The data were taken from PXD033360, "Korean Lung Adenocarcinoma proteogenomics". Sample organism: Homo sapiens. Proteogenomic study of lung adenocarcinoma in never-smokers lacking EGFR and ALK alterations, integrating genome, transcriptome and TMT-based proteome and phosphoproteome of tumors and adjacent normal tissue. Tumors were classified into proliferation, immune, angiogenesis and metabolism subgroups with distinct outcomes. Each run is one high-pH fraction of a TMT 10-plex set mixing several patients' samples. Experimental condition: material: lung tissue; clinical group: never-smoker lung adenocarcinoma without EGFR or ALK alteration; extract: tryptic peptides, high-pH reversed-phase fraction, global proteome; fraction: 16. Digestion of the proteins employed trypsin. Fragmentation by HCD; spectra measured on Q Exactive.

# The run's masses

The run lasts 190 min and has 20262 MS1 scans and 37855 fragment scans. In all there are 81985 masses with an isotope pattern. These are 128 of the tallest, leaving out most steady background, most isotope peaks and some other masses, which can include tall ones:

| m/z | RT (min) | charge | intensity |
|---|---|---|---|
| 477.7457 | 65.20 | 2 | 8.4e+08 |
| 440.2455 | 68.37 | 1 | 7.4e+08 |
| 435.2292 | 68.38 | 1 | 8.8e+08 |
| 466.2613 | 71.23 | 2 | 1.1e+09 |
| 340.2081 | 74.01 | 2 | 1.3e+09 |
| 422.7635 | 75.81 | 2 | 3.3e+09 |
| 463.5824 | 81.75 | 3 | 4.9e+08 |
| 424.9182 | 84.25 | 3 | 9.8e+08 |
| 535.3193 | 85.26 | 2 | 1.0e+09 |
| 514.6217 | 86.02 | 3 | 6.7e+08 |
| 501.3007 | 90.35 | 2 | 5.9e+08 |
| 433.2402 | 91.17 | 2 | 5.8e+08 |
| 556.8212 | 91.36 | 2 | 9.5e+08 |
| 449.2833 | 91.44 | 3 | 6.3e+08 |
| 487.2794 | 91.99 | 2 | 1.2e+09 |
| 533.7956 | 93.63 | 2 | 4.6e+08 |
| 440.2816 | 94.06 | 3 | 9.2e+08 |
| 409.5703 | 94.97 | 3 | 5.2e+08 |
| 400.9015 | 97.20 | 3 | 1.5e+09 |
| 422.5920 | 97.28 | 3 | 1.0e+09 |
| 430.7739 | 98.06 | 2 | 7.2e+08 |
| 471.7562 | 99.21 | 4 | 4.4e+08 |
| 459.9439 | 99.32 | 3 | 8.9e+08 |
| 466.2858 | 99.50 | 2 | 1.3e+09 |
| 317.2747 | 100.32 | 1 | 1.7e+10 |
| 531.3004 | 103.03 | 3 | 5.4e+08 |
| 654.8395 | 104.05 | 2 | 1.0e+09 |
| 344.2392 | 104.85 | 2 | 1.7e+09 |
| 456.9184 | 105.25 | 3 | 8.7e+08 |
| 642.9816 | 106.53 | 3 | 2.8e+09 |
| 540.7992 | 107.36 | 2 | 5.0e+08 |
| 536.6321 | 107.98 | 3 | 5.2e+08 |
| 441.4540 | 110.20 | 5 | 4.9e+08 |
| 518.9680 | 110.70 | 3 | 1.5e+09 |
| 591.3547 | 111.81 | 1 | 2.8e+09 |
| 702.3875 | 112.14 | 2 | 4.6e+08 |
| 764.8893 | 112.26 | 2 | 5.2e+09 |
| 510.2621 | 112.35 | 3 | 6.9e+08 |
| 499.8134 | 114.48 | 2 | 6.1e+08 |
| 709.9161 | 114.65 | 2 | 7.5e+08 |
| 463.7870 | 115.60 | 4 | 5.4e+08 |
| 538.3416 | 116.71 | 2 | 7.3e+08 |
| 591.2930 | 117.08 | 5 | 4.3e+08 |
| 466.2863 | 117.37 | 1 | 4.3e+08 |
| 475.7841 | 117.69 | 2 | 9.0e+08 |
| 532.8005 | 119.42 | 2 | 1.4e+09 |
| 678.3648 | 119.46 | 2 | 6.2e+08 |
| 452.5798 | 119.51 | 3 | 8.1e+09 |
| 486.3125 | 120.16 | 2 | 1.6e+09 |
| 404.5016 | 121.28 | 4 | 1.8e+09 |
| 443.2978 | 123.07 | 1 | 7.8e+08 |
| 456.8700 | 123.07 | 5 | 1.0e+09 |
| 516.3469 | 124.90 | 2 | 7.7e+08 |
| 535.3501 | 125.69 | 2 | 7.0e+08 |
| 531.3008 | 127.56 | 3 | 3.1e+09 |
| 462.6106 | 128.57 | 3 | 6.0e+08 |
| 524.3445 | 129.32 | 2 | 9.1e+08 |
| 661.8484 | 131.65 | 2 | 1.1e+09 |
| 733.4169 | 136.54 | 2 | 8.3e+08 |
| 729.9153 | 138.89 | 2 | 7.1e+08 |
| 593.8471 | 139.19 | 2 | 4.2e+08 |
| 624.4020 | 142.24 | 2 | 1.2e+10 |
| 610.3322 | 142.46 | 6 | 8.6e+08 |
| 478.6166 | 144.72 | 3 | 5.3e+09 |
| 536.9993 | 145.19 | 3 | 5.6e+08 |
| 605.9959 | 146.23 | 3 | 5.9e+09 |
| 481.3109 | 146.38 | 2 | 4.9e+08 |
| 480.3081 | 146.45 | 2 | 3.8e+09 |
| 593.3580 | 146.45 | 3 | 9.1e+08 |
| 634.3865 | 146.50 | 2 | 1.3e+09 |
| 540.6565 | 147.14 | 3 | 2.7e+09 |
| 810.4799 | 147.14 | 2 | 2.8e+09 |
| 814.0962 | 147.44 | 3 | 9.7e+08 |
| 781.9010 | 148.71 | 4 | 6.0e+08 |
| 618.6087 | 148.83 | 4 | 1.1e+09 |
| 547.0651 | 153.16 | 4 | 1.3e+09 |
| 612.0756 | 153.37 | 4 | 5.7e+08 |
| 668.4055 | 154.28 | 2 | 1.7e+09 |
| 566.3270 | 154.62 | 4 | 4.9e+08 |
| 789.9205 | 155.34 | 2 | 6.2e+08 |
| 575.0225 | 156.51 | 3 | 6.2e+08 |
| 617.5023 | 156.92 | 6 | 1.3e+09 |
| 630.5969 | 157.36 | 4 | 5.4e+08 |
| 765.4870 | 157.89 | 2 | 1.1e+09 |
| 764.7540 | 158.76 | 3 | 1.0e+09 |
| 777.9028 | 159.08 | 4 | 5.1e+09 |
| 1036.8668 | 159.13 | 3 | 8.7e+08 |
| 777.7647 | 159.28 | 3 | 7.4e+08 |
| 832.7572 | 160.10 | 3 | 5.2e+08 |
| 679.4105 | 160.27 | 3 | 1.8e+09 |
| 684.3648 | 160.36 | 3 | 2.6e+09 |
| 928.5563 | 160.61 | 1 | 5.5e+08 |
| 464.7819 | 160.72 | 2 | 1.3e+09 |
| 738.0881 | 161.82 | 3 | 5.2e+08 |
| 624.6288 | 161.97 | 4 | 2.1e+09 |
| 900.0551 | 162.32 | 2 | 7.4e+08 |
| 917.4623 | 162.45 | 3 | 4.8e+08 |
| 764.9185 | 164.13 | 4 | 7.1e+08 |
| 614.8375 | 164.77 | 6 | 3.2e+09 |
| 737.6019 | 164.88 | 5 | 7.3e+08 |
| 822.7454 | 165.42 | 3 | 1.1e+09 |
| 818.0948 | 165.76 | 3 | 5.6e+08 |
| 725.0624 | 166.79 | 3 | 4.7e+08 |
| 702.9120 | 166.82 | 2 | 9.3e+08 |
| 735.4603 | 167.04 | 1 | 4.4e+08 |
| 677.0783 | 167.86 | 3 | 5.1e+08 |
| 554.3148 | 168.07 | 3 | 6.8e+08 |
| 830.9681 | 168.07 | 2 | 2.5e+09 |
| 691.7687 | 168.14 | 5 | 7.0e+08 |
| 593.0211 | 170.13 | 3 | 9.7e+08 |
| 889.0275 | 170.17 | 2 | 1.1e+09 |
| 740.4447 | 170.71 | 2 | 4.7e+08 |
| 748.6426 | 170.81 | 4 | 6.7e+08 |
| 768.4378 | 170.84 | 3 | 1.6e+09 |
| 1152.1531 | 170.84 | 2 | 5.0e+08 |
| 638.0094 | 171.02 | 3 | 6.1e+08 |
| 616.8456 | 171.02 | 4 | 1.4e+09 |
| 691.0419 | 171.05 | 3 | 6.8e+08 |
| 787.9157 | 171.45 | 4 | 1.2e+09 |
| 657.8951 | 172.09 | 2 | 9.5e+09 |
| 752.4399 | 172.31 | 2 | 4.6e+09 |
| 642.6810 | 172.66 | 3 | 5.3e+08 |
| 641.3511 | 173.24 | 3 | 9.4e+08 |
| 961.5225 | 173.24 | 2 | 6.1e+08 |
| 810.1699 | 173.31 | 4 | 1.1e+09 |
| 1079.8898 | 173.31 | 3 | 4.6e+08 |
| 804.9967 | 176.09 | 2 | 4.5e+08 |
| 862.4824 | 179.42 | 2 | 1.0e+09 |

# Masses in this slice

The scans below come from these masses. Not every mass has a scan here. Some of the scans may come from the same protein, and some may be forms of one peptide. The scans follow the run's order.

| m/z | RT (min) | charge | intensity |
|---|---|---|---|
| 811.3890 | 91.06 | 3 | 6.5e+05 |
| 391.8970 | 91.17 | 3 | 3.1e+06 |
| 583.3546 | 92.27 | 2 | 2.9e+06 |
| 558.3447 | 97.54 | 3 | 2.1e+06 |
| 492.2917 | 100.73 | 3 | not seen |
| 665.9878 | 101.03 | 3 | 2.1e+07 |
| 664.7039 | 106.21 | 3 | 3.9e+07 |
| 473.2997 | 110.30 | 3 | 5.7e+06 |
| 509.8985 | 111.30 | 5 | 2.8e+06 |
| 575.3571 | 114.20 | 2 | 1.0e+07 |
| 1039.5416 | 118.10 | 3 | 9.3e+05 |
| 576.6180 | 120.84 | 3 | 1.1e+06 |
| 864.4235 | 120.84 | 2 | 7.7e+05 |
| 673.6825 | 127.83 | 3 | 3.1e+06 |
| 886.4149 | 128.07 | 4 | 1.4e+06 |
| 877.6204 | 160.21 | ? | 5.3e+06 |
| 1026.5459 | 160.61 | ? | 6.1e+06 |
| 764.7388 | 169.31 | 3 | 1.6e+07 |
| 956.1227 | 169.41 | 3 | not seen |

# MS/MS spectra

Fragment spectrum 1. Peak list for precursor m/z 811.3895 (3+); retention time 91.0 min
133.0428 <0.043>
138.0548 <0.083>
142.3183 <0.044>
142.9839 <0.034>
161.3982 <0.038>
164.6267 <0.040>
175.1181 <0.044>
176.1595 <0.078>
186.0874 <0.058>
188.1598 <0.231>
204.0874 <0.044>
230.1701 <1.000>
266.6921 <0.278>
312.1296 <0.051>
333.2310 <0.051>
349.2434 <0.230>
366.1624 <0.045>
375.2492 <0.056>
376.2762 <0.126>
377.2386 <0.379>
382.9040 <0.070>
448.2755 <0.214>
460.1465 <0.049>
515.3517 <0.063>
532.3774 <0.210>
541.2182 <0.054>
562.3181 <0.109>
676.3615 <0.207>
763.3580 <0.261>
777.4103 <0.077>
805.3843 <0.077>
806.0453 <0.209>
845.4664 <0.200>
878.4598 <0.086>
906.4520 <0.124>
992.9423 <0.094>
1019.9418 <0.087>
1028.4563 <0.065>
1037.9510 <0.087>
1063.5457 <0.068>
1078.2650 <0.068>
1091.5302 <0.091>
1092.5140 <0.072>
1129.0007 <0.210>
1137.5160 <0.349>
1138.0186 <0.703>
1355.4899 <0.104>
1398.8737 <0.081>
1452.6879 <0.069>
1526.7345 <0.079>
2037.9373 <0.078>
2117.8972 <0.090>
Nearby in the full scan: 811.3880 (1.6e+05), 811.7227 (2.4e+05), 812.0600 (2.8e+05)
Shortlist: {"[+229.1629]-FANNTEGQC[+57.0215]GTC[+57.0215]TNDRK[+229.1629] isolated at M+1": 0.99}
Protein: Mucin-5AC (MUC5AC, P98088)
Matched peaks: y1 +K[+229.1629] (376.2762) | y2 +R (532.3774) | y2^2+ (266.6921) | y11^2+ (763.3580) | b1 +[+229.1629]-F (377.2386) | b2 +A (448.2755) | b3 +N (562.3181) | b4 +N (676.3615) | b5 +T (777.4103) | b6 +E (906.4520) | b8 +GQ (1091.5302) | y2-17 (515.3517) | y5-17 (845.4664) | a1 (349.2434) | a6 (878.4598) | parent-17^3+ (805.3843) | C(cam) immonium (133.0428) | whole tag (230.1701)

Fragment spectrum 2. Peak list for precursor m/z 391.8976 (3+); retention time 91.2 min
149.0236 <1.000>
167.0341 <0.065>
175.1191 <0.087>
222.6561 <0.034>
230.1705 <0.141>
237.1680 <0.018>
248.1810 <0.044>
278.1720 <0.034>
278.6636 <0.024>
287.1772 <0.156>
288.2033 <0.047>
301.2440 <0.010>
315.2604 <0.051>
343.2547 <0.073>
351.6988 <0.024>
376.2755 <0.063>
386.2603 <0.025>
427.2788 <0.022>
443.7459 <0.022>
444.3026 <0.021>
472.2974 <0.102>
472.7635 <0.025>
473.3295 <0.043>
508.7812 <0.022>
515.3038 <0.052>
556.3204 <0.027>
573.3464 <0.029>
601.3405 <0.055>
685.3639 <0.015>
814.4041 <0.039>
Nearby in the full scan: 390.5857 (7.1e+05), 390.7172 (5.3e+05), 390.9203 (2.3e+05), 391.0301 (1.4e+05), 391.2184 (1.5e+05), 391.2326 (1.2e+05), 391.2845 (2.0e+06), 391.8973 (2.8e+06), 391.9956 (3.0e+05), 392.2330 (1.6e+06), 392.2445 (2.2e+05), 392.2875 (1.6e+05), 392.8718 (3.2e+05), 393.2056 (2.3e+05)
Shortlist: {"[+229.1629]-IEEERLR": 0.95}
Protein: Golgi resident protein GCP60 (ACBD3, Q9H3P7)
Matched peaks: y1 +R (175.1191) | y2 +L (288.2033) | y3 +R (444.3026) | y3^2+ (222.6561) | y4 +E (573.3464) | y4^2+ (287.1772) | y5^2+ +E (351.6988) | b1 +[+229.1629]-I (343.2547) | b2 +E (472.2974) | b3 +E (601.3405) | b5^2+ +ER (443.7459) | y3-17 (427.2788) | y4-17 (556.3204) | y4-18^2+ (278.1720) | y4-17^2+ (278.6636) | y5-17 (685.3639) | y6-17 (814.4041) | a1 (315.2604) | whole tag (230.1705)

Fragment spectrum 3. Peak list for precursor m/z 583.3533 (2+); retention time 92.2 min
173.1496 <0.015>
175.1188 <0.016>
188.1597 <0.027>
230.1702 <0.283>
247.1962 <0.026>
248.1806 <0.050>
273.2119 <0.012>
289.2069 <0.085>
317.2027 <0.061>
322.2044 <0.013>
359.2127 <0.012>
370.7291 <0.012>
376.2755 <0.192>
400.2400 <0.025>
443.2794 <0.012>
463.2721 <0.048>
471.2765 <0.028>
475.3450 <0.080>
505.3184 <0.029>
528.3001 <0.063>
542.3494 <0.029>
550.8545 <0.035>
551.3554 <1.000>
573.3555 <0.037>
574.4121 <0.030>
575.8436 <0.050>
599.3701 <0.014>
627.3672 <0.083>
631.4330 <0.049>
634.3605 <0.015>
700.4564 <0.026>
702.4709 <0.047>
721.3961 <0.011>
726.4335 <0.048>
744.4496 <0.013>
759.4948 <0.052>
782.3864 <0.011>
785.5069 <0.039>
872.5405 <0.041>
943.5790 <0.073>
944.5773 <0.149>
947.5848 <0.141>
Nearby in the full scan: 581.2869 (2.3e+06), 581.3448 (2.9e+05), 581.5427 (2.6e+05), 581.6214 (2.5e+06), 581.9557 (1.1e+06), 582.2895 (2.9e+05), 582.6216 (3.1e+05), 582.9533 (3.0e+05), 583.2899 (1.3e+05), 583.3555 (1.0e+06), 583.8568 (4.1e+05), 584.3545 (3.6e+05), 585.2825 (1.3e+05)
Shortlist: {"[+229.1629]-SM[+15.9949]AGVVK[+229.1629]": 0.99}
Protein: Charged multivesicular body protein 1b (CHMP1B, Q7LBR1)
Matched peaks: y1 +K[+229.1629] (376.2755) | y2 +V (475.3450) | y3 +V (574.4121) | y4 +G (631.4330) | y5 +A (702.4709) | b1 +[+229.1629]-S (317.2027) | y6-64 (785.5069) | b2-64 (400.2400) | b3-64 (471.2765) | b4-64 (528.3001) | b5-64 (627.3672) | b6-64 (726.4335) | a1 (289.2069) | parent-64^2+ (551.3554) | whole tag (230.1702)

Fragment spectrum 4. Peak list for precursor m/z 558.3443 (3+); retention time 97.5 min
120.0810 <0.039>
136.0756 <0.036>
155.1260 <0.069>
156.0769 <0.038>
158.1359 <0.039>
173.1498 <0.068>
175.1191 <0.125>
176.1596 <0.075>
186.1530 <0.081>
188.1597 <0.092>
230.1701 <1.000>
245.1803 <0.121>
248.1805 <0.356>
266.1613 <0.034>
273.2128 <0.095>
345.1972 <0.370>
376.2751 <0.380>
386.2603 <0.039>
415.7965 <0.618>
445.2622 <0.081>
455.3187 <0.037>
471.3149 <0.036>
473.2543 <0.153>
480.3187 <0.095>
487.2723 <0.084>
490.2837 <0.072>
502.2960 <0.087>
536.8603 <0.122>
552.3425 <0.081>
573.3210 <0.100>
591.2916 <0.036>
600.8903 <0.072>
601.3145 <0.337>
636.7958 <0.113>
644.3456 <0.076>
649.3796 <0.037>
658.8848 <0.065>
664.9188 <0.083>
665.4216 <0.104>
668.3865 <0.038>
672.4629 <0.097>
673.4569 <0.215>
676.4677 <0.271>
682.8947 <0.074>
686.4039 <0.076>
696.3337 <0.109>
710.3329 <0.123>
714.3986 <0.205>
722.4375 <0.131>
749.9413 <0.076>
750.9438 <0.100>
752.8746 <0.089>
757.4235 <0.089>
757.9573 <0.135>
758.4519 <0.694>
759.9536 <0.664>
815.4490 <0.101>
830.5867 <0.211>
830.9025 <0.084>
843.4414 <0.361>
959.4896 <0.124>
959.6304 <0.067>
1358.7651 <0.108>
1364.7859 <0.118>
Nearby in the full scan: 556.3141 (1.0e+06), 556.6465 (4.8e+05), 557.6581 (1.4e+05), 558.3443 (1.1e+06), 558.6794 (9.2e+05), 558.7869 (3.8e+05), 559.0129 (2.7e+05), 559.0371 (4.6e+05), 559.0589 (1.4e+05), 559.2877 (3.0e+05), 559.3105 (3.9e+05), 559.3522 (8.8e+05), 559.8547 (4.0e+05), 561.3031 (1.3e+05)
Shortlist: {"[+229.1629]-DQQLEPK[+229.1629]K[+229.1629]": 0.99}
Protein: Isoform 2 of Stromal membrane-associated protein 1 (SMAP1, Q8IYB5-2) (or a close relative)
Matched peaks: y1 +K[+229.1629] (376.2751) | y3 +PK[+229.1629] (830.5867) | y3^2+ (415.7965) | y4 +E (959.6304) | y4^2+ (480.3187) | y5^2+ +L (536.8603) | y6^2+ +Q (600.8903) | y7^2+ +Q (664.9188) | b1 +[+229.1629]-D (345.1972) | b2 +Q (473.2543) | b3 +Q (601.3145) | b4 +L (714.3986) | b5 +E (843.4414) | b7^2+ +PK[+229.1629] (649.3796) | y4-18^2+ (471.3149) | a2 (445.2622) | a3 (573.3210) | a4 (686.4039) | a5 (815.4490) | parent-18^3+ (552.3425) | whole tag (230.1701) | y7^2+ isotope (665.4216)

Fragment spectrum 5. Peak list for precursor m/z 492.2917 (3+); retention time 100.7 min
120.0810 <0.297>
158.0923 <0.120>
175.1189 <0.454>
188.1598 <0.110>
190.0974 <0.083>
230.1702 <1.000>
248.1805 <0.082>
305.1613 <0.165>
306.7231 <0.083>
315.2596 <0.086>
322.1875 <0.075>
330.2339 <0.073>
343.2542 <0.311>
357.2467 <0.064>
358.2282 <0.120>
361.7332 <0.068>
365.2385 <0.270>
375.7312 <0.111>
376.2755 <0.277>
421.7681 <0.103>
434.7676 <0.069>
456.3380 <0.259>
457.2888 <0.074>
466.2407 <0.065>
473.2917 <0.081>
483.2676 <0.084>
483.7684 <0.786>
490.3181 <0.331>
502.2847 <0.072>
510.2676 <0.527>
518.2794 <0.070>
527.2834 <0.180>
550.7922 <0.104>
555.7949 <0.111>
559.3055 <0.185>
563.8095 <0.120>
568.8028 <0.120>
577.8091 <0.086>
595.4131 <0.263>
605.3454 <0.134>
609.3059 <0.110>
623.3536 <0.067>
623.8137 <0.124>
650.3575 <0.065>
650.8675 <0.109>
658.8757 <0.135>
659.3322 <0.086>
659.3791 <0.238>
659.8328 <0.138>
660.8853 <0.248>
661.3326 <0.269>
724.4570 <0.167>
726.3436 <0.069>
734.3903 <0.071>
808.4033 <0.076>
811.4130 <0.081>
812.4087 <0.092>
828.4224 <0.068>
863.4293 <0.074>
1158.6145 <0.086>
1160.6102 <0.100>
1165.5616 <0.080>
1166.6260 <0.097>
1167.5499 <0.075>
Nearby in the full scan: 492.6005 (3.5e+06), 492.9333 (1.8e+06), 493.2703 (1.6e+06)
Shortlist: {"[+229.1629]-LLREEDNK[+229.1629]": 0.99}
Protein: Isoform 2 of Stromal membrane-associated protein 1 (SMAP1, Q8IYB5-2) (or a close relative)
Matched peaks: y1 +K[+229.1629] (376.2755) | y2 +N (490.3181) | y3 +D (605.3454) | y4 +E (734.3903) | y5 +E (863.4293) | y6^2+ +R (510.2676) | b1 +[+229.1629]-L (343.2542) | b2 +L (456.3380) | b3^2+ +R (306.7231) | y2-17 (473.2917) | b3-17 (595.4131) | b4-17 (724.4570) | a1 (315.2596) | whole tag (230.1702)

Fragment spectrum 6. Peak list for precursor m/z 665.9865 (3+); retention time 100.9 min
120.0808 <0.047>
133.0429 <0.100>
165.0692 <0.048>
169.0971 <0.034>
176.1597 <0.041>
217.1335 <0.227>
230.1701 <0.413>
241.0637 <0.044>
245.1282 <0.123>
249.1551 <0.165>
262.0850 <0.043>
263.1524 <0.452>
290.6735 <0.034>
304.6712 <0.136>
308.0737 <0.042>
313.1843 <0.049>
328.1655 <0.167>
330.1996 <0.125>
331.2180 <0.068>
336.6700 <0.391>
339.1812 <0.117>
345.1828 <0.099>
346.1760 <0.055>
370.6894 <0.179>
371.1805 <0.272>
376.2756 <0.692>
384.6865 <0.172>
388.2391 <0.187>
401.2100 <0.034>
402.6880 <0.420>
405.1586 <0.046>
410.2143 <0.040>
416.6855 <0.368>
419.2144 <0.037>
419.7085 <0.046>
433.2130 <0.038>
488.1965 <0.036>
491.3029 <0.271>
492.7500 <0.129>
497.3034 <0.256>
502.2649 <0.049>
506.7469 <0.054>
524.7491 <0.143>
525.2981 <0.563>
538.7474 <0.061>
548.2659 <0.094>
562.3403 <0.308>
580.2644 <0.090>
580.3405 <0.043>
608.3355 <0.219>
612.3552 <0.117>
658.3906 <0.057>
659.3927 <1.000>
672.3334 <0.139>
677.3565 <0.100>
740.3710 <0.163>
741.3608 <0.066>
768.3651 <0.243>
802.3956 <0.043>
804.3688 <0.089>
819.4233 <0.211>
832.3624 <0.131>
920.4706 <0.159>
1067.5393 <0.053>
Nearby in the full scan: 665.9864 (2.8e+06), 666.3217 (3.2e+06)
Shortlist: {"[+229.1629]-TGHM[+15.9949]C[+57.0215]PFTC[+57.0215]PADK[+229.1629]": 0.99}
Protein: Mucin-5AC (MUC5AC, P98088)
Matched peaks: y1 +K[+229.1629] (376.2756) | y2 +D (491.3029) | y3 +A (562.3403) | y4 +P (659.3927) | y4^2+ (330.1996) | y5 +C[+57.0215] (819.4233) | y5^2+ (410.2143) | y6 +T (920.4706) | y7 +F (1067.5393) | b1 +[+229.1629]-T (331.2180) | b2 +G (388.2391) | b3 +H (525.2981) | b3^2+ (263.1524) | b4 +M[+15.9949] (672.3334) | b4^2+ (336.6700) | b5 +C[+57.0215] (832.3624) | b5^2+ (416.6855) | b7^2+ +PF (538.7474) | y5-17 (802.3956) | y5-18^2+ (401.2100) | b4-64 (608.3355) | b5-64 (768.3651) | b8-18^2+ (580.2644) | a3 (497.3034) | a5 (804.3688) | PA internal (169.0971) | PF-28 internal (217.1335) | PF internal (245.1282) | TC[+57.0215] internal (262.0850) | M[+15.9949]C[+57.0215] internal (308.0737) | PFT-18 internal (328.1655) | PFT internal (346.1760) | C[+57.0215]PF internal (405.1586) | F immonium (120.0808) | C(cam) immonium (133.0429) | whole tag (230.1701)

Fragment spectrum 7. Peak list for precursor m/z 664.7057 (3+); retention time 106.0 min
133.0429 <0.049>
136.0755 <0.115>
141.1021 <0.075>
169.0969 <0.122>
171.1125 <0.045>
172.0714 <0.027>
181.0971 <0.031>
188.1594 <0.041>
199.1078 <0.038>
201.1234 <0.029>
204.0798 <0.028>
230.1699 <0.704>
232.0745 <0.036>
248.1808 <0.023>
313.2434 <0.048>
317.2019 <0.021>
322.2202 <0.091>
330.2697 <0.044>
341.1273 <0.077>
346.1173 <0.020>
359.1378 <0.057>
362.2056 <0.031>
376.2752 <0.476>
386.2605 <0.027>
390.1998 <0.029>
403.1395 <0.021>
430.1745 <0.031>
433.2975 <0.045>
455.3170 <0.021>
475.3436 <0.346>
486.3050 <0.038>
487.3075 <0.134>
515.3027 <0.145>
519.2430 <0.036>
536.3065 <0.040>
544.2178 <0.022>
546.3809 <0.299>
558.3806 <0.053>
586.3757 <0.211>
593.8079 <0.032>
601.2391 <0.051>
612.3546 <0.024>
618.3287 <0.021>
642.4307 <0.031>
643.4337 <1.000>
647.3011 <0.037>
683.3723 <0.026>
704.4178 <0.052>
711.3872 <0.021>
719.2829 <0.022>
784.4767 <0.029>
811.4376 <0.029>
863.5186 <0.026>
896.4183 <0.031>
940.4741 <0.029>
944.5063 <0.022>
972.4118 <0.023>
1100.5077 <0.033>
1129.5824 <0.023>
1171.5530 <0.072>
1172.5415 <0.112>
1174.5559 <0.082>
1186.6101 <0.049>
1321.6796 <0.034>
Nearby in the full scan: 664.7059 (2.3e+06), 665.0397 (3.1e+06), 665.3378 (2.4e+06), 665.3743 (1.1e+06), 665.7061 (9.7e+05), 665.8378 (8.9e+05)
Shortlist: {"VEK[+229.1629]PTC[+57.0215]ANGYPAVK[+229.1629]": 0.99}
Protein: Mucin-5AC (MUC5AC, P98088)
Matched peaks: y1 +K[+229.1629] (376.2752) | y2 +V (475.3436) | y3 +A (546.3809) | y4 +P (643.4337) | y4^2+ (322.2202) | y6 +GY (863.5186) | b3 +VEK[+229.1629] (586.3757) | b5 +PT (784.4767) | b6 +C[+57.0215] (944.5063) | b8 +AN (1129.5824) | b9 +G (1186.6101) | b9^2+ (593.8079) | a2 (201.1234) | a3 (558.3806) | PA-28 internal (141.1021) | PA internal (169.0969) | AV internal (171.1125) | NG internal (172.0714) | PT-18 internal (181.0971) | PT internal (199.1078) | C[+57.0215]A-28 internal (204.0798) | C[+57.0215]A internal (232.0745) | PTC[+57.0215]-18 internal (341.1273) | C[+57.0215]AN internal (346.1173) | PTC[+57.0215] internal (359.1378) | C[+57.0215]ANG internal (403.1395) | PTC[+57.0215]A internal (430.1745) | K[+229.1629]P internal (455.3170) | EK[+229.1629] internal (487.3075) | PTC[+57.0215]AN internal (544.2178) | PTC[+57.0215]ANG internal (601.2391) | C(cam) immonium (133.0429) | Y immonium (136.0755) | whole tag (230.1699)

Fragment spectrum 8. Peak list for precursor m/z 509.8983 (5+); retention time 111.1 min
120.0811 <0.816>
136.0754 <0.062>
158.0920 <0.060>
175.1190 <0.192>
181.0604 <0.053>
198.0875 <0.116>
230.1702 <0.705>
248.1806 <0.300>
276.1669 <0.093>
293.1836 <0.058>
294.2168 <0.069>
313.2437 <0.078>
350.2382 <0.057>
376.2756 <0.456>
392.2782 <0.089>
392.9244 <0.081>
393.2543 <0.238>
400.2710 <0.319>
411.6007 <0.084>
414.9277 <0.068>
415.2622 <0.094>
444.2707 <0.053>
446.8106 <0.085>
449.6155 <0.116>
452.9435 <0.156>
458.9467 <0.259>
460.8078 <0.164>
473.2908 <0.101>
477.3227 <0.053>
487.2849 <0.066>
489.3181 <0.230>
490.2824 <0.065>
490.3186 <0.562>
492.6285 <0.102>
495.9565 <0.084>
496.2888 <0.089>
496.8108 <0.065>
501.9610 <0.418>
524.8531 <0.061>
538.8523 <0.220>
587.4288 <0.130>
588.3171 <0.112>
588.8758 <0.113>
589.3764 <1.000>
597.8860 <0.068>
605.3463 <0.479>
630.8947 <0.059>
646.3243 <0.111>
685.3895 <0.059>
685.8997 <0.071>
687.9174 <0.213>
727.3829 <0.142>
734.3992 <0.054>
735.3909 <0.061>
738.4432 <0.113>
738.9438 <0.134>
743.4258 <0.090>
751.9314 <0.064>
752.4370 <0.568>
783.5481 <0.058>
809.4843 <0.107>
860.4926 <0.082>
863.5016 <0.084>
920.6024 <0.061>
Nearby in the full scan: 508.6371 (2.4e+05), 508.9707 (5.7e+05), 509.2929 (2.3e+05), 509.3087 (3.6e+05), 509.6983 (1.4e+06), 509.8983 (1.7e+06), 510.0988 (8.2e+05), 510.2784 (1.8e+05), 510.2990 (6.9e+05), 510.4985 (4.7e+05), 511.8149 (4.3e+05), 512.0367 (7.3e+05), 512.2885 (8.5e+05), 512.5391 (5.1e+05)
Shortlist: {"[+229.1629]-K[+229.1629]PVHGVM[+15.9949]TNEIIFN[+0.9840]NK[+229.1629]": 0.65, "[+229.1629]-K[+229.1629]PVHGVM[+15.9949]TNEIIFNNK[+229.1629] isolated at M+1": 0.10, "something unlisted": 0.25}
Deamidation and a 13C precursor both add about 1 Da.
Protein: Mucin-5AC (MUC5AC, P98088), if the peptide is right
Matched peaks (top candidate): y1 +K[+229.1629] (376.2756) | y2 +N (490.3186) | y3 +N[+0.9840] (605.3463) | b1 +[+229.1629]-K[+229.1629] (587.4288) | b1^2+ (294.2168) | b3 +PV (783.5481) | b3^2+ (392.2782) | b4 +H (920.6024) | b4^2+ (460.8078) | b5^2+ +G (489.3181) | b6^2+ +V (538.8523) | y2-17 (473.2908) | y3-17 (588.3171) | y4-18 (734.3992) | F immonium (120.0811) | whole tag (230.1702)

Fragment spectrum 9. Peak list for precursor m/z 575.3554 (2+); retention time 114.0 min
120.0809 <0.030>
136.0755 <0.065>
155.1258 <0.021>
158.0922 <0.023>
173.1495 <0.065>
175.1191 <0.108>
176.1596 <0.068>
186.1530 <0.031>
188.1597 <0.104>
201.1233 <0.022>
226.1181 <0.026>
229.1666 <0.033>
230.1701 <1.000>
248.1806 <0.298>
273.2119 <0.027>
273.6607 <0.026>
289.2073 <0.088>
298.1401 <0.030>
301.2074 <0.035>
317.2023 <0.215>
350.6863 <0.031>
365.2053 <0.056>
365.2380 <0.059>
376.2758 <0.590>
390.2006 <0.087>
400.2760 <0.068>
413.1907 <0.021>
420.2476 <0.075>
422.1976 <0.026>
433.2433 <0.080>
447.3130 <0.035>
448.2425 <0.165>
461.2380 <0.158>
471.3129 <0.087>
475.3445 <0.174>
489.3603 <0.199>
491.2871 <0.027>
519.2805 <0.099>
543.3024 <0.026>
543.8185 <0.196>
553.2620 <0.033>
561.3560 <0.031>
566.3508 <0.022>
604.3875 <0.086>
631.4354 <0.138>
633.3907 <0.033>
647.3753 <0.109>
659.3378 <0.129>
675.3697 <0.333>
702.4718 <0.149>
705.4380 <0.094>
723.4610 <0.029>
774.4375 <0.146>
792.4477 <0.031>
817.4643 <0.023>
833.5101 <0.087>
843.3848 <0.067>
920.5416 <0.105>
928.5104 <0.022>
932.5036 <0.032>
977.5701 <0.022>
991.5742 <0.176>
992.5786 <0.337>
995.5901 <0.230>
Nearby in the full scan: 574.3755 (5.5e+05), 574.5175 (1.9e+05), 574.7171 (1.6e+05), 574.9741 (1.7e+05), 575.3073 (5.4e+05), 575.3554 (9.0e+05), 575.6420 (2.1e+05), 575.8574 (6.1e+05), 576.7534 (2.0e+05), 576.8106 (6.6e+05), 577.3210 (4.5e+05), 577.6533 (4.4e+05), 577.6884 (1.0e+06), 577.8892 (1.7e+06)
Compared with scan 3, the neutral mass is about 16.00 Da lighter. Shared peaks include that scan's b1, y1, y2, y4 and y5.
Shortlist: {"[+229.1629]-SMAGVVK[+229.1629]": 0.98}
Protein: Charged multivesicular body protein 1b (CHMP1B, Q7LBR1)
Matched peaks: y1 +K[+229.1629] (376.2758) | y2 +V (475.3445) | y4 +GV (631.4354) | y5 +A (702.4718) | y6 +M (833.5101) | b1 +[+229.1629]-S (317.2023) | b2 +M (448.2425) | b3 +A (519.2805) | b5 +GV (675.3697) | b6 +V (774.4375) | a1 (289.2073) | a2 (420.2476) | a3 (491.2871) | a5 (647.3753) | parent-18^2+ (566.3508) | whole tag (230.1701)

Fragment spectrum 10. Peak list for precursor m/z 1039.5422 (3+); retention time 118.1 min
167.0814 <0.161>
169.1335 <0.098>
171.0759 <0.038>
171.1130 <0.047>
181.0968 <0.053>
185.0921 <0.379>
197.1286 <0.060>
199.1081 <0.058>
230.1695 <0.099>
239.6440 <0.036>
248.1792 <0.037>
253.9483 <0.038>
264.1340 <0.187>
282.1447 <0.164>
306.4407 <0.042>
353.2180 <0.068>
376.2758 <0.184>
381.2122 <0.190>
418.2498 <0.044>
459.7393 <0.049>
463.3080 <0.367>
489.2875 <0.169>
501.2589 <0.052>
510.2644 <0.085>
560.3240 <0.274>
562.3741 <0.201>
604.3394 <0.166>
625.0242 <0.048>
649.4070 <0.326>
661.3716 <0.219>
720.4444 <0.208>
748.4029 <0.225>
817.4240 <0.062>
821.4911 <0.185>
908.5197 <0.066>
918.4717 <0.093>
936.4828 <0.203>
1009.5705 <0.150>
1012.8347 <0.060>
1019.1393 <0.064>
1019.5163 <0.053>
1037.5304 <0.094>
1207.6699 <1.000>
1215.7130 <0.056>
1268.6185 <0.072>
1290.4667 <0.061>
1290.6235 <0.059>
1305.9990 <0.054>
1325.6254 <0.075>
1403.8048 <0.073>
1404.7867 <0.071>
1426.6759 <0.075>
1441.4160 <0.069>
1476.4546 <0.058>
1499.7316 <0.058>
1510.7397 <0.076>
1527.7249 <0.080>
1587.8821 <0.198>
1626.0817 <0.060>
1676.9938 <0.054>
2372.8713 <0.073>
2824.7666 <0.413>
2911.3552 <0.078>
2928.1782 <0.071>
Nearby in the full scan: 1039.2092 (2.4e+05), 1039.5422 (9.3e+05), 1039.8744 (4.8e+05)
Shortlist: {"[+229.1629]-TSAATSSTTSGSGTTPSPVPTTSTASVSK[+229.1629] isolated at M+2": 0.99}
Protein: Mucin-5AC (MUC5AC, P98088)
Matched peaks: y1 +K[+229.1629] (376.2758) | y2 +S (463.3080) | y3 +V (562.3741) | y4 +S (649.4070) | y5 +A (720.4444) | y6 +T (821.4911) | y7 +S (908.5197) | y8 +T (1009.5705) | y10 +PT (1207.6699) | y10^2+ (604.3394) | y12 +PV (1403.8048) | y14 +PS (1587.8821) | b2 +[+229.1629]-TS (418.2498) | b3 +A (489.2875) | b4 +A (560.3240) | b5 +T (661.3716) | b6 +S (748.4029) | b8 +ST (936.4828) | b9 +T (1037.5304) | b12 +SGS (1268.6185) | b13 +G (1325.6254) | b14 +T (1426.6759) | b15 +T (1527.7249) | b7-18 (817.4240) | b8-18 (918.4717) | b9-18 (1019.5163) | a15 (1499.7316) | PS-18 internal (167.0814) | PV-28 internal (169.1335) | TP-28 internal (171.1130) | TP-18 internal (181.0968) | PS internal (185.0921) | PV internal (197.1286) | TP internal (199.1081) | PSP-18 internal (264.1340) | PSP internal (282.1447) | PSPV internal (381.2122) | whole tag (230.1695)

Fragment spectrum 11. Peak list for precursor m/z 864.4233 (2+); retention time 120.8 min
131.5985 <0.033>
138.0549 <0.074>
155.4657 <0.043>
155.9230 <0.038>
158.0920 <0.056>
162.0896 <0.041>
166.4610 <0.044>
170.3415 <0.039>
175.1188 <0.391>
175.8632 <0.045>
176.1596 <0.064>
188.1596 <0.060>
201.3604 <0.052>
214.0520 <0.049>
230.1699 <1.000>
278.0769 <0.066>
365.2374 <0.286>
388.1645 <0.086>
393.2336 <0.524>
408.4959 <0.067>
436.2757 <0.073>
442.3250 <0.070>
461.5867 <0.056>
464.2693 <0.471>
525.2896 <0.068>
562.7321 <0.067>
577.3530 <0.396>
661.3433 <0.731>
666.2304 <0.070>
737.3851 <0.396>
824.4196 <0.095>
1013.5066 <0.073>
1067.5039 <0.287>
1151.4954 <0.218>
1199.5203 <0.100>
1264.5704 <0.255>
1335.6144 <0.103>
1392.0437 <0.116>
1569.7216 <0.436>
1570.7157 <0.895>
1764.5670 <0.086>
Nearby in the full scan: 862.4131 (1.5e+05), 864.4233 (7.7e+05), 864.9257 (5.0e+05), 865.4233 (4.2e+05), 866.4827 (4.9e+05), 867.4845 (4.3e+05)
Shortlist: {"[+229.1629]-YALC[+57.0215]SQDC[+57.0215]QVVR": 0.99}
Protein: Mucin-5AC (MUC5AC, P98088)
Matched peaks: y1 +R (175.1188) | y5 (661.3433) | y9 (1151.4954) | y10 +L (1264.5704) | y11 +A (1335.6144) | b1 +[+229.1629]-Y (393.2336) | b2 +A (464.2693) | b3 +L (577.3530) | b4 +C[+57.0215] (737.3851) | b5 +S (824.4196) | b7 +QD (1067.5039) | y1-17 (158.0920) | a1 (365.2374) | a2 (436.2757) | C[+57.0215]QV internal (388.1645) | whole tag (230.1699)

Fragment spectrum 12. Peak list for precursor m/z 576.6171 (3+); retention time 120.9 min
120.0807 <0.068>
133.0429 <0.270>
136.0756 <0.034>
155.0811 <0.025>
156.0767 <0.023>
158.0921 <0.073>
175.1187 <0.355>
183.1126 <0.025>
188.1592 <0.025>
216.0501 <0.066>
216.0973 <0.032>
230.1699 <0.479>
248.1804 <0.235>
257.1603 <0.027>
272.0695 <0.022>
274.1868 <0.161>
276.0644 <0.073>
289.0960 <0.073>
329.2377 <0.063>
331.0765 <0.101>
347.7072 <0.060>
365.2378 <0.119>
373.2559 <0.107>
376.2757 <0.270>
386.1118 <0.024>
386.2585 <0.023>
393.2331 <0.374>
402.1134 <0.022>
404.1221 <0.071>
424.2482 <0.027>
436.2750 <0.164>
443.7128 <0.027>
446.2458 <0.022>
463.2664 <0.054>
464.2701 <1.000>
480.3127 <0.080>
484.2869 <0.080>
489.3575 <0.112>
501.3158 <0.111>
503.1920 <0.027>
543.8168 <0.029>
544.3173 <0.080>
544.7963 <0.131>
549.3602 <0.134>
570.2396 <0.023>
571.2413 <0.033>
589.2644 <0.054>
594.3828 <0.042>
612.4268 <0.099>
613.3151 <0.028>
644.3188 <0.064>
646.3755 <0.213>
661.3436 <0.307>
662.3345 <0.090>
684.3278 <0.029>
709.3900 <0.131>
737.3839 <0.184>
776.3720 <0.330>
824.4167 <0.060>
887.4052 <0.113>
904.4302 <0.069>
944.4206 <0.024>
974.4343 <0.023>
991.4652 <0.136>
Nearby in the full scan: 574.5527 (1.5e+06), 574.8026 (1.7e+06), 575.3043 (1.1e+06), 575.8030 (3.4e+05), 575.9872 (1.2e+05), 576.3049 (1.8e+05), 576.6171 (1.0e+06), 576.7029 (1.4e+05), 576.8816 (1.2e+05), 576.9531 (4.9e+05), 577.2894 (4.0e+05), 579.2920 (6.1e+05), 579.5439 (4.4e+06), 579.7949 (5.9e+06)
Same neutral mass as scan 11, in a different charge state and at about the same time. Recurring here: scan 11's b1, b2, b4, b5, y1 and y5.
Shortlist: {"[+229.1629]-YALC[+57.0215]SQDC[+57.0215]QVVR": 0.99}
Protein: Mucin-5AC (MUC5AC, P98088)
Matched peaks: y1 +R (175.1187) | y2 +V (274.1868) | y3 +V (373.2559) | y4 +Q (501.3158) | y5 +C[+57.0215] (661.3436) | y6 +D (776.3720) | y7 +Q (904.4302) | y8 +S (991.4652) | b1 +[+229.1629]-Y (393.2331) | b2 +A (464.2701) | b4 +LC[+57.0215] (737.3839) | b5 +S (824.4167) | y1-17 (158.0921) | y2-17 (257.1603) | y4-17 (484.2869) | y5-17 (644.3188) | y7-17 (887.4052) | y7-18^2+ (443.7128) | y8-17 (974.4343) | a1 (365.2378) | a2 (436.2750) | a3 (549.3602) | a4 (709.3900) | SQ internal (216.0973) | DC[+57.0215] internal (276.0644) | C[+57.0215]Q internal (289.0960) | QDC[+57.0215] internal (404.1221) | DC[+57.0215]QV internal (503.1920) | C(cam) immonium (133.0429) | Y immonium (136.0756) | whole tag (230.1699)

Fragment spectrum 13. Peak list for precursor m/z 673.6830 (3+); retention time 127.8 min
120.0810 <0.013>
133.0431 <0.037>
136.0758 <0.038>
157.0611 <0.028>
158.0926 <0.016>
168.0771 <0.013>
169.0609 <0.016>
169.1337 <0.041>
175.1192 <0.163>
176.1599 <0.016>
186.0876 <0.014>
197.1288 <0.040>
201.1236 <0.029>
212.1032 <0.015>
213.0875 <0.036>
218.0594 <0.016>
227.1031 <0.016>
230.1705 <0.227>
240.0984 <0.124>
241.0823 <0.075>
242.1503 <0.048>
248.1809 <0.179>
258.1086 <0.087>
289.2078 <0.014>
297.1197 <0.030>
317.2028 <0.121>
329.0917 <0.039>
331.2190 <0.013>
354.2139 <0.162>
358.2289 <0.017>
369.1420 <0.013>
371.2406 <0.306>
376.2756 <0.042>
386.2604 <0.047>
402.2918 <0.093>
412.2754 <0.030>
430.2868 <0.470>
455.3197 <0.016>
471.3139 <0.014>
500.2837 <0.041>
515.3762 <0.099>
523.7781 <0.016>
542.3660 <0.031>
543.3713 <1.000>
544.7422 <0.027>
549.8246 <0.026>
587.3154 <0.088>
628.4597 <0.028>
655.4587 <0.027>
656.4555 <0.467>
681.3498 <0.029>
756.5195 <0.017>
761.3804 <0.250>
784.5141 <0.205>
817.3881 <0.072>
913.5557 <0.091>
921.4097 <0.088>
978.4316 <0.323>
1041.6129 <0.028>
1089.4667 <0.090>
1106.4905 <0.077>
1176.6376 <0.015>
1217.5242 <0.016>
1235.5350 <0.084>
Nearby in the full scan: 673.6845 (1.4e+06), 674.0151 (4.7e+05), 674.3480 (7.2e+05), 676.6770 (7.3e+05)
Shortlist: {"[+229.1629]-SLIIQQ[+0.9840]QGC[+57.0215]SSSEPVR": 0.99}
Protein: Mucin-5AC (MUC5AC, P98088)
Matched peaks: y1 +R (175.1192) | y3 +PV (371.2406) | y4 +E (500.2837) | y5 +S (587.3154) | y7 +SS (761.3804) | y8 +C[+57.0215] (921.4097) | y9 +G (978.4316) | y10 +Q (1106.4905) | y11 +Q[+0.9840] (1235.5350) | b1 +[+229.1629]-S (317.2028) | b2 +L (430.2868) | b3 +I (543.3713) | b4 +I (656.4555) | b5 +Q (784.5141) | b6 +Q[+0.9840] (913.5557) | b7 +Q (1041.6129) | y1-17 (158.0926) | y3-17 (354.2139) | y10-17 (1089.4667) | y10-18^2+ (544.7422) | y11-18 (1217.5242) | b2-18 (412.2754) | a1 (289.2078) | a2 (402.2918) | a3 (515.3762) | a4 (628.4597) | a5 (756.5195) | PV-28 internal (169.1337) | QG internal (186.0876) | PV internal (197.1288) | GC[+57.0215] internal (218.0594) | EP internal (227.1031) | IQ internal (242.1503) | QQ[+0.9840] internal (258.1086) | C(cam) immonium (133.0431) | whole tag (230.1705)

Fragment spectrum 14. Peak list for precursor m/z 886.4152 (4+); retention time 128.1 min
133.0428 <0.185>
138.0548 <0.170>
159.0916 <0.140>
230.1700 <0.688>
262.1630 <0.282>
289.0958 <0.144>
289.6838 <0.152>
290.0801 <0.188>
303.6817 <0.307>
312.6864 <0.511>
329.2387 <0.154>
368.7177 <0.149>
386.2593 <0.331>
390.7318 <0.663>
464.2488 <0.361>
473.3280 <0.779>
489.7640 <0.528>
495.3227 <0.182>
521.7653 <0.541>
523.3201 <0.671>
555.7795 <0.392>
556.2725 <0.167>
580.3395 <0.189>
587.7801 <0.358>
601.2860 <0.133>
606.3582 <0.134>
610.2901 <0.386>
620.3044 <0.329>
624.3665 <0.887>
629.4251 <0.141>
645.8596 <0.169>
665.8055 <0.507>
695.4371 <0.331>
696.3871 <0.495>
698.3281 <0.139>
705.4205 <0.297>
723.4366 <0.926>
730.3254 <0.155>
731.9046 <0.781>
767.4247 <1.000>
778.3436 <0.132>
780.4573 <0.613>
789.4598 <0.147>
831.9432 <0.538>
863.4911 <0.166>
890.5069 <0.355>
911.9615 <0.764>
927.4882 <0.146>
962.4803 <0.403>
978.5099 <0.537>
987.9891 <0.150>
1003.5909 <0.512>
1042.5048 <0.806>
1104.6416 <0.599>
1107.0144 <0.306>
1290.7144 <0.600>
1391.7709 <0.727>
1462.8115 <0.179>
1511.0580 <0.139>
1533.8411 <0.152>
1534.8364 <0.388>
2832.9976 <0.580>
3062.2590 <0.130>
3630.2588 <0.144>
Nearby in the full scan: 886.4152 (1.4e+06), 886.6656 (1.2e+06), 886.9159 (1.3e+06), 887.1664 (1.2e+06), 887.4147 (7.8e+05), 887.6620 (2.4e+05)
Shortlist: {"[+229.1629]-VGHTVGM[+15.9949]DC[+57.0215]QEC[+57.0215]TC[+57.0215]EAATWTLTC[+57.0215]RPK[+229.1629]": 0.99}
Protein: Mucin-5AC (MUC5AC, P98088)
Matched peaks: y2 +PK[+229.1629] (473.3280) | y3 +R (629.4251) | y4 +C[+57.0215] (789.4598) | y5 +T (890.5069) | y6 +L (1003.5909) | y7 +T (1104.6416) | y8 +W (1290.7144) | y8^2+ (645.8596) | y9 +T (1391.7709) | y9^2+ (696.3871) | y10 +A (1462.8115) | y10^2+ (731.9046) | y11 +A (1533.8411) | y11^2+ (767.4247) | y12^2+ +E (831.9432) | y13^2+ +C[+57.0215] (911.9615) | y14^2+ +T (962.4803) | y16^2+ +EC[+57.0215] (1107.0144) | b1 +[+229.1629]-V (329.2387) | b2 +G (386.2593) | b3 +H (523.3201) | b3^2+ (262.1630) | b4 +T (624.3665) | b4^2+ (312.6864) | b5 +V (723.4366) | b6 +G (780.4573) | b6^2+ (390.7318) | b7 +M[+15.9949] (927.4882) | b7^2+ (464.2488) | b8^2+ +D (521.7653) | b10^2+ +C[+57.0215]Q (665.8055) | b11^2+ +E (730.3254) | b4-18 (606.3582) | b4-18^2+ (303.6817) | b5-18 (705.4205) | b7-64 (863.4911) | a3 (495.3227) | a5 (695.4371) | C[+57.0215]Q internal (289.0958) | EC[+57.0215] internal (290.0801) | C(cam) immonium (133.0428) | W immonium (159.0916) | whole tag (230.1700)

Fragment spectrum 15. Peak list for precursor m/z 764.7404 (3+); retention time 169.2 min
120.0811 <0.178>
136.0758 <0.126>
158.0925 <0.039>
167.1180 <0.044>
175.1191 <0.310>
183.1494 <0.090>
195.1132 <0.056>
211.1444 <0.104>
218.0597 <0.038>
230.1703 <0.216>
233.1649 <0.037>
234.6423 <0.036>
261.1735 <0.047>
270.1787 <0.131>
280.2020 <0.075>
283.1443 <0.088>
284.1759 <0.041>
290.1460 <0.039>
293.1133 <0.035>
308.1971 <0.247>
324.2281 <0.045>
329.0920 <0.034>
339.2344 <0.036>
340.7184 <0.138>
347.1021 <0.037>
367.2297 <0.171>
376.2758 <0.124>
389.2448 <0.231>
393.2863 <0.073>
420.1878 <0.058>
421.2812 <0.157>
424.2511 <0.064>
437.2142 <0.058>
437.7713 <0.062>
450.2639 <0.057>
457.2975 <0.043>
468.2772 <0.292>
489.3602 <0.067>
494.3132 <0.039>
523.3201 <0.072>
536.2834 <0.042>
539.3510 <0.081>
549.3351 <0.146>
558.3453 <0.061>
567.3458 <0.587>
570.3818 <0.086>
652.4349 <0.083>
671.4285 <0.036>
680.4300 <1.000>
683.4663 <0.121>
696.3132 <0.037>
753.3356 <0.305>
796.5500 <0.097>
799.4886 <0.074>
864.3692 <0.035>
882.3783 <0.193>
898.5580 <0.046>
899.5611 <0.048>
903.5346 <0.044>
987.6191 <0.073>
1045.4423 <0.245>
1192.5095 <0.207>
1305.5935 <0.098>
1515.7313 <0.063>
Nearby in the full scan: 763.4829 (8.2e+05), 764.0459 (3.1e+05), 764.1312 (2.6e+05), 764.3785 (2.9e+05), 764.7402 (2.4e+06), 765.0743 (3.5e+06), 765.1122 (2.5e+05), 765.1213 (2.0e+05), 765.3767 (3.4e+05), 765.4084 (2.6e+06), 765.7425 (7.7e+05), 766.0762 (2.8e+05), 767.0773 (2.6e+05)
Shortlist: {"[+229.1629]-HTVIPPLLFYEGC[+57.0215]VFDR": 0.99}
Protein: Mucin-5AC (MUC5AC, P98088)
Matched peaks: y1 +R (175.1191) | y2 +D (290.1460) | y3 +F (437.2142) | y4 +V (536.2834) | y5 +C[+57.0215] (696.3132) | y6 +G (753.3356) | y7 +E (882.3783) | y8 +Y (1045.4423) | y9 +F (1192.5095) | y10 +L (1305.5935) | y12 +PL (1515.7313) | b1 +[+229.1629]-H (367.2297) | b2 +T (468.2772) | b2^2+ (234.6423) | b3 +V (567.3458) | b3^2+ (284.1759) | b4 +I (680.4300) | b4^2+ (340.7184) | b5^2+ +P (389.2448) | b6^2+ +P (437.7713) | b7 +L (987.6191) | b7^2+ (494.3132) | y1-17 (158.0925) | y3-17 (420.1878) | y7-18 (864.3692) | b2-18 (450.2639) | b3-18 (549.3351) | a1 (339.2344) | a3 (539.3510) | a4 (652.4349) | PP-28 internal (167.1180) | IP-28 internal (183.1494) | PP internal (195.1132) | IP internal (211.1444) | GC[+57.0215] internal (218.0597) | YE internal (293.1133) | IPP internal (308.1971) | PLL internal (324.2281) | EGC[+57.0215]-18 internal (329.0920) | EGC[+57.0215] internal (347.1021) | IPPL internal (421.2812) | F immonium (120.0811) | Y immonium (136.0758) | whole tag (230.1703)

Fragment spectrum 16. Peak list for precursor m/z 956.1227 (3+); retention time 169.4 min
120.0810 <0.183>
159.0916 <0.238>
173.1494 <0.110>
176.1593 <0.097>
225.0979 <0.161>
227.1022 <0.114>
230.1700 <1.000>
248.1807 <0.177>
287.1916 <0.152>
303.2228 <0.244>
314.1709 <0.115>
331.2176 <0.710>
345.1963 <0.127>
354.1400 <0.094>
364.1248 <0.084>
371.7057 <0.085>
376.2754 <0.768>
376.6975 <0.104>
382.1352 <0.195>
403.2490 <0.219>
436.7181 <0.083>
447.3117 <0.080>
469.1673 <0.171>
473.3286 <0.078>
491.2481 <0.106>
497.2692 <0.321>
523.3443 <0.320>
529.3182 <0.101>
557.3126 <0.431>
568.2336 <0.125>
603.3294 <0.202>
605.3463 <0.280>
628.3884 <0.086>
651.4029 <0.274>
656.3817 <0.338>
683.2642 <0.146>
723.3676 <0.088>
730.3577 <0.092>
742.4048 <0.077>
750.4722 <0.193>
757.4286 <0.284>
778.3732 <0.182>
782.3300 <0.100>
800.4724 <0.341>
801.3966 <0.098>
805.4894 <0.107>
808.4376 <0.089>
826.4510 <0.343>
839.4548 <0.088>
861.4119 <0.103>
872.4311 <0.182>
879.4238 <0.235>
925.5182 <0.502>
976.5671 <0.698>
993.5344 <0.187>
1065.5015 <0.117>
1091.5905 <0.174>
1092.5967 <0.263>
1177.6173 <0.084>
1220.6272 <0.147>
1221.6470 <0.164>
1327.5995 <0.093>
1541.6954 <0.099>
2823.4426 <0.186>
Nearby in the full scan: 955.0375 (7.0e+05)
Shortlist: {"[+229.1629]-C[+57.0215]TWTTWFDVDFPSPGPHGGDK[+229.1629] isolated at M+1": 0.90}
Protein: Mucin-5AC (MUC5AC, P98088)
Matched peaks: y1 +K[+229.1629] (376.2754) | y4 +GGD (605.3463) | y5 +H (742.4048) | y5^2+ (371.7057) | y6 +P (839.4548) | y8 +PG (993.5344) | y8^2+ (497.2692) | y10 +PS (1177.6173) | y18^3+ (730.3577) | b2 +[+229.1629]-C[+57.0215]T (491.2481) | b4 +WT (778.3732) | b5 +T (879.4238) | b6 +W (1065.5015) | b8 +FD (1327.5995) | b10 +VD (1541.6954) | b5-18 (861.4119) | F immonium (120.0810) | W immonium (159.0916) | whole tag (230.1700)

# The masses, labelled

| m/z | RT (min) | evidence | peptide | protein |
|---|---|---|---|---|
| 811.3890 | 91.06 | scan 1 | [+229.1629]-FANNTEGQC[+57.0215]GTC[+57.0215]TNDRK[+229.1629] isolated at M+1 | MUC5AC |
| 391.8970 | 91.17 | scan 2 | [+229.1629]-IEEERLR | ACBD3 |
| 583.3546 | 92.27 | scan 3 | [+229.1629]-SM[+15.9949]AGVVK[+229.1629] | CHMP1B |
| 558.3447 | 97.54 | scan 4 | [+229.1629]-DQQLEPK[+229.1629]K[+229.1629] | SMAP1 (or a close relative) |
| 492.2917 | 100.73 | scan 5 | [+229.1629]-LLREEDNK[+229.1629] | SMAP1 (or a close relative) |
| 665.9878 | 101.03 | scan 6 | [+229.1629]-TGHM[+15.9949]C[+57.0215]PFTC[+57.0215]PADK[+229.1629] | MUC5AC |
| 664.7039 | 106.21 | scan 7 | VEK[+229.1629]PTC[+57.0215]ANGYPAVK[+229.1629] | MUC5AC |
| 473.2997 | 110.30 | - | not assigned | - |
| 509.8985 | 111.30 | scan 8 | [+229.1629]-K[+229.1629]PVHGVM[+15.9949]TNEIIFN[+0.9840]NK[+229.1629] (uncertain) | MUC5AC, if the peptide is right |
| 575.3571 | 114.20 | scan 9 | [+229.1629]-SMAGVVK[+229.1629] | CHMP1B |
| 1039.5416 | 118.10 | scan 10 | [+229.1629]-TSAATSSTTSGSGTTPSPVPTTSTASVSK[+229.1629] isolated at M+2 | MUC5AC |
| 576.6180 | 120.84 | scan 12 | [+229.1629]-YALC[+57.0215]SQDC[+57.0215]QVVR | MUC5AC |
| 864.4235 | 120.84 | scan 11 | [+229.1629]-YALC[+57.0215]SQDC[+57.0215]QVVR | MUC5AC |
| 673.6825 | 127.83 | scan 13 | [+229.1629]-SLIIQQ[+0.9840]QGC[+57.0215]SSSEPVR | MUC5AC |
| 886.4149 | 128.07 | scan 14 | [+229.1629]-VGHTVGM[+15.9949]DC[+57.0215]QEC[+57.0215]TC[+57.0215]EAATWTLTC[+57.0215]RPK[+229.1629] | MUC5AC |
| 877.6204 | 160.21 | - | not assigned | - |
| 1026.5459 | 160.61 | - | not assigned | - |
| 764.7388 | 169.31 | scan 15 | [+229.1629]-HTVIPPLLFYEGC[+57.0215]VFDR | MUC5AC |
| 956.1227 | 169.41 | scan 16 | [+229.1629]-C[+57.0215]TWTTWFDVDFPSPGPHGGDK[+229.1629] isolated at M+1 | MUC5AC |

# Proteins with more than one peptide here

- Scans 1, 6, 7, 10, 11, 12, 13, 14, 15 and 16: 9 peptides of Mucin-5AC (MUC5AC, P98088). These scans cover residues 2120-2140, 3904-3932, 4809-4820, 4891-4904, 5055-5071, 5159-5175, 5208-5220, 5288-5313 and 5538-5553 of its 5654 residues. Scan 8 may belong here too.
- Scans 4 and 5: 2 peptides of Isoform 2 of Stromal membrane-associated protein 1 (SMAP1, Q8IYB5-2). These scans cover residues 24-31 and 170-177 of its 440 residues. Each could also come from a close relative.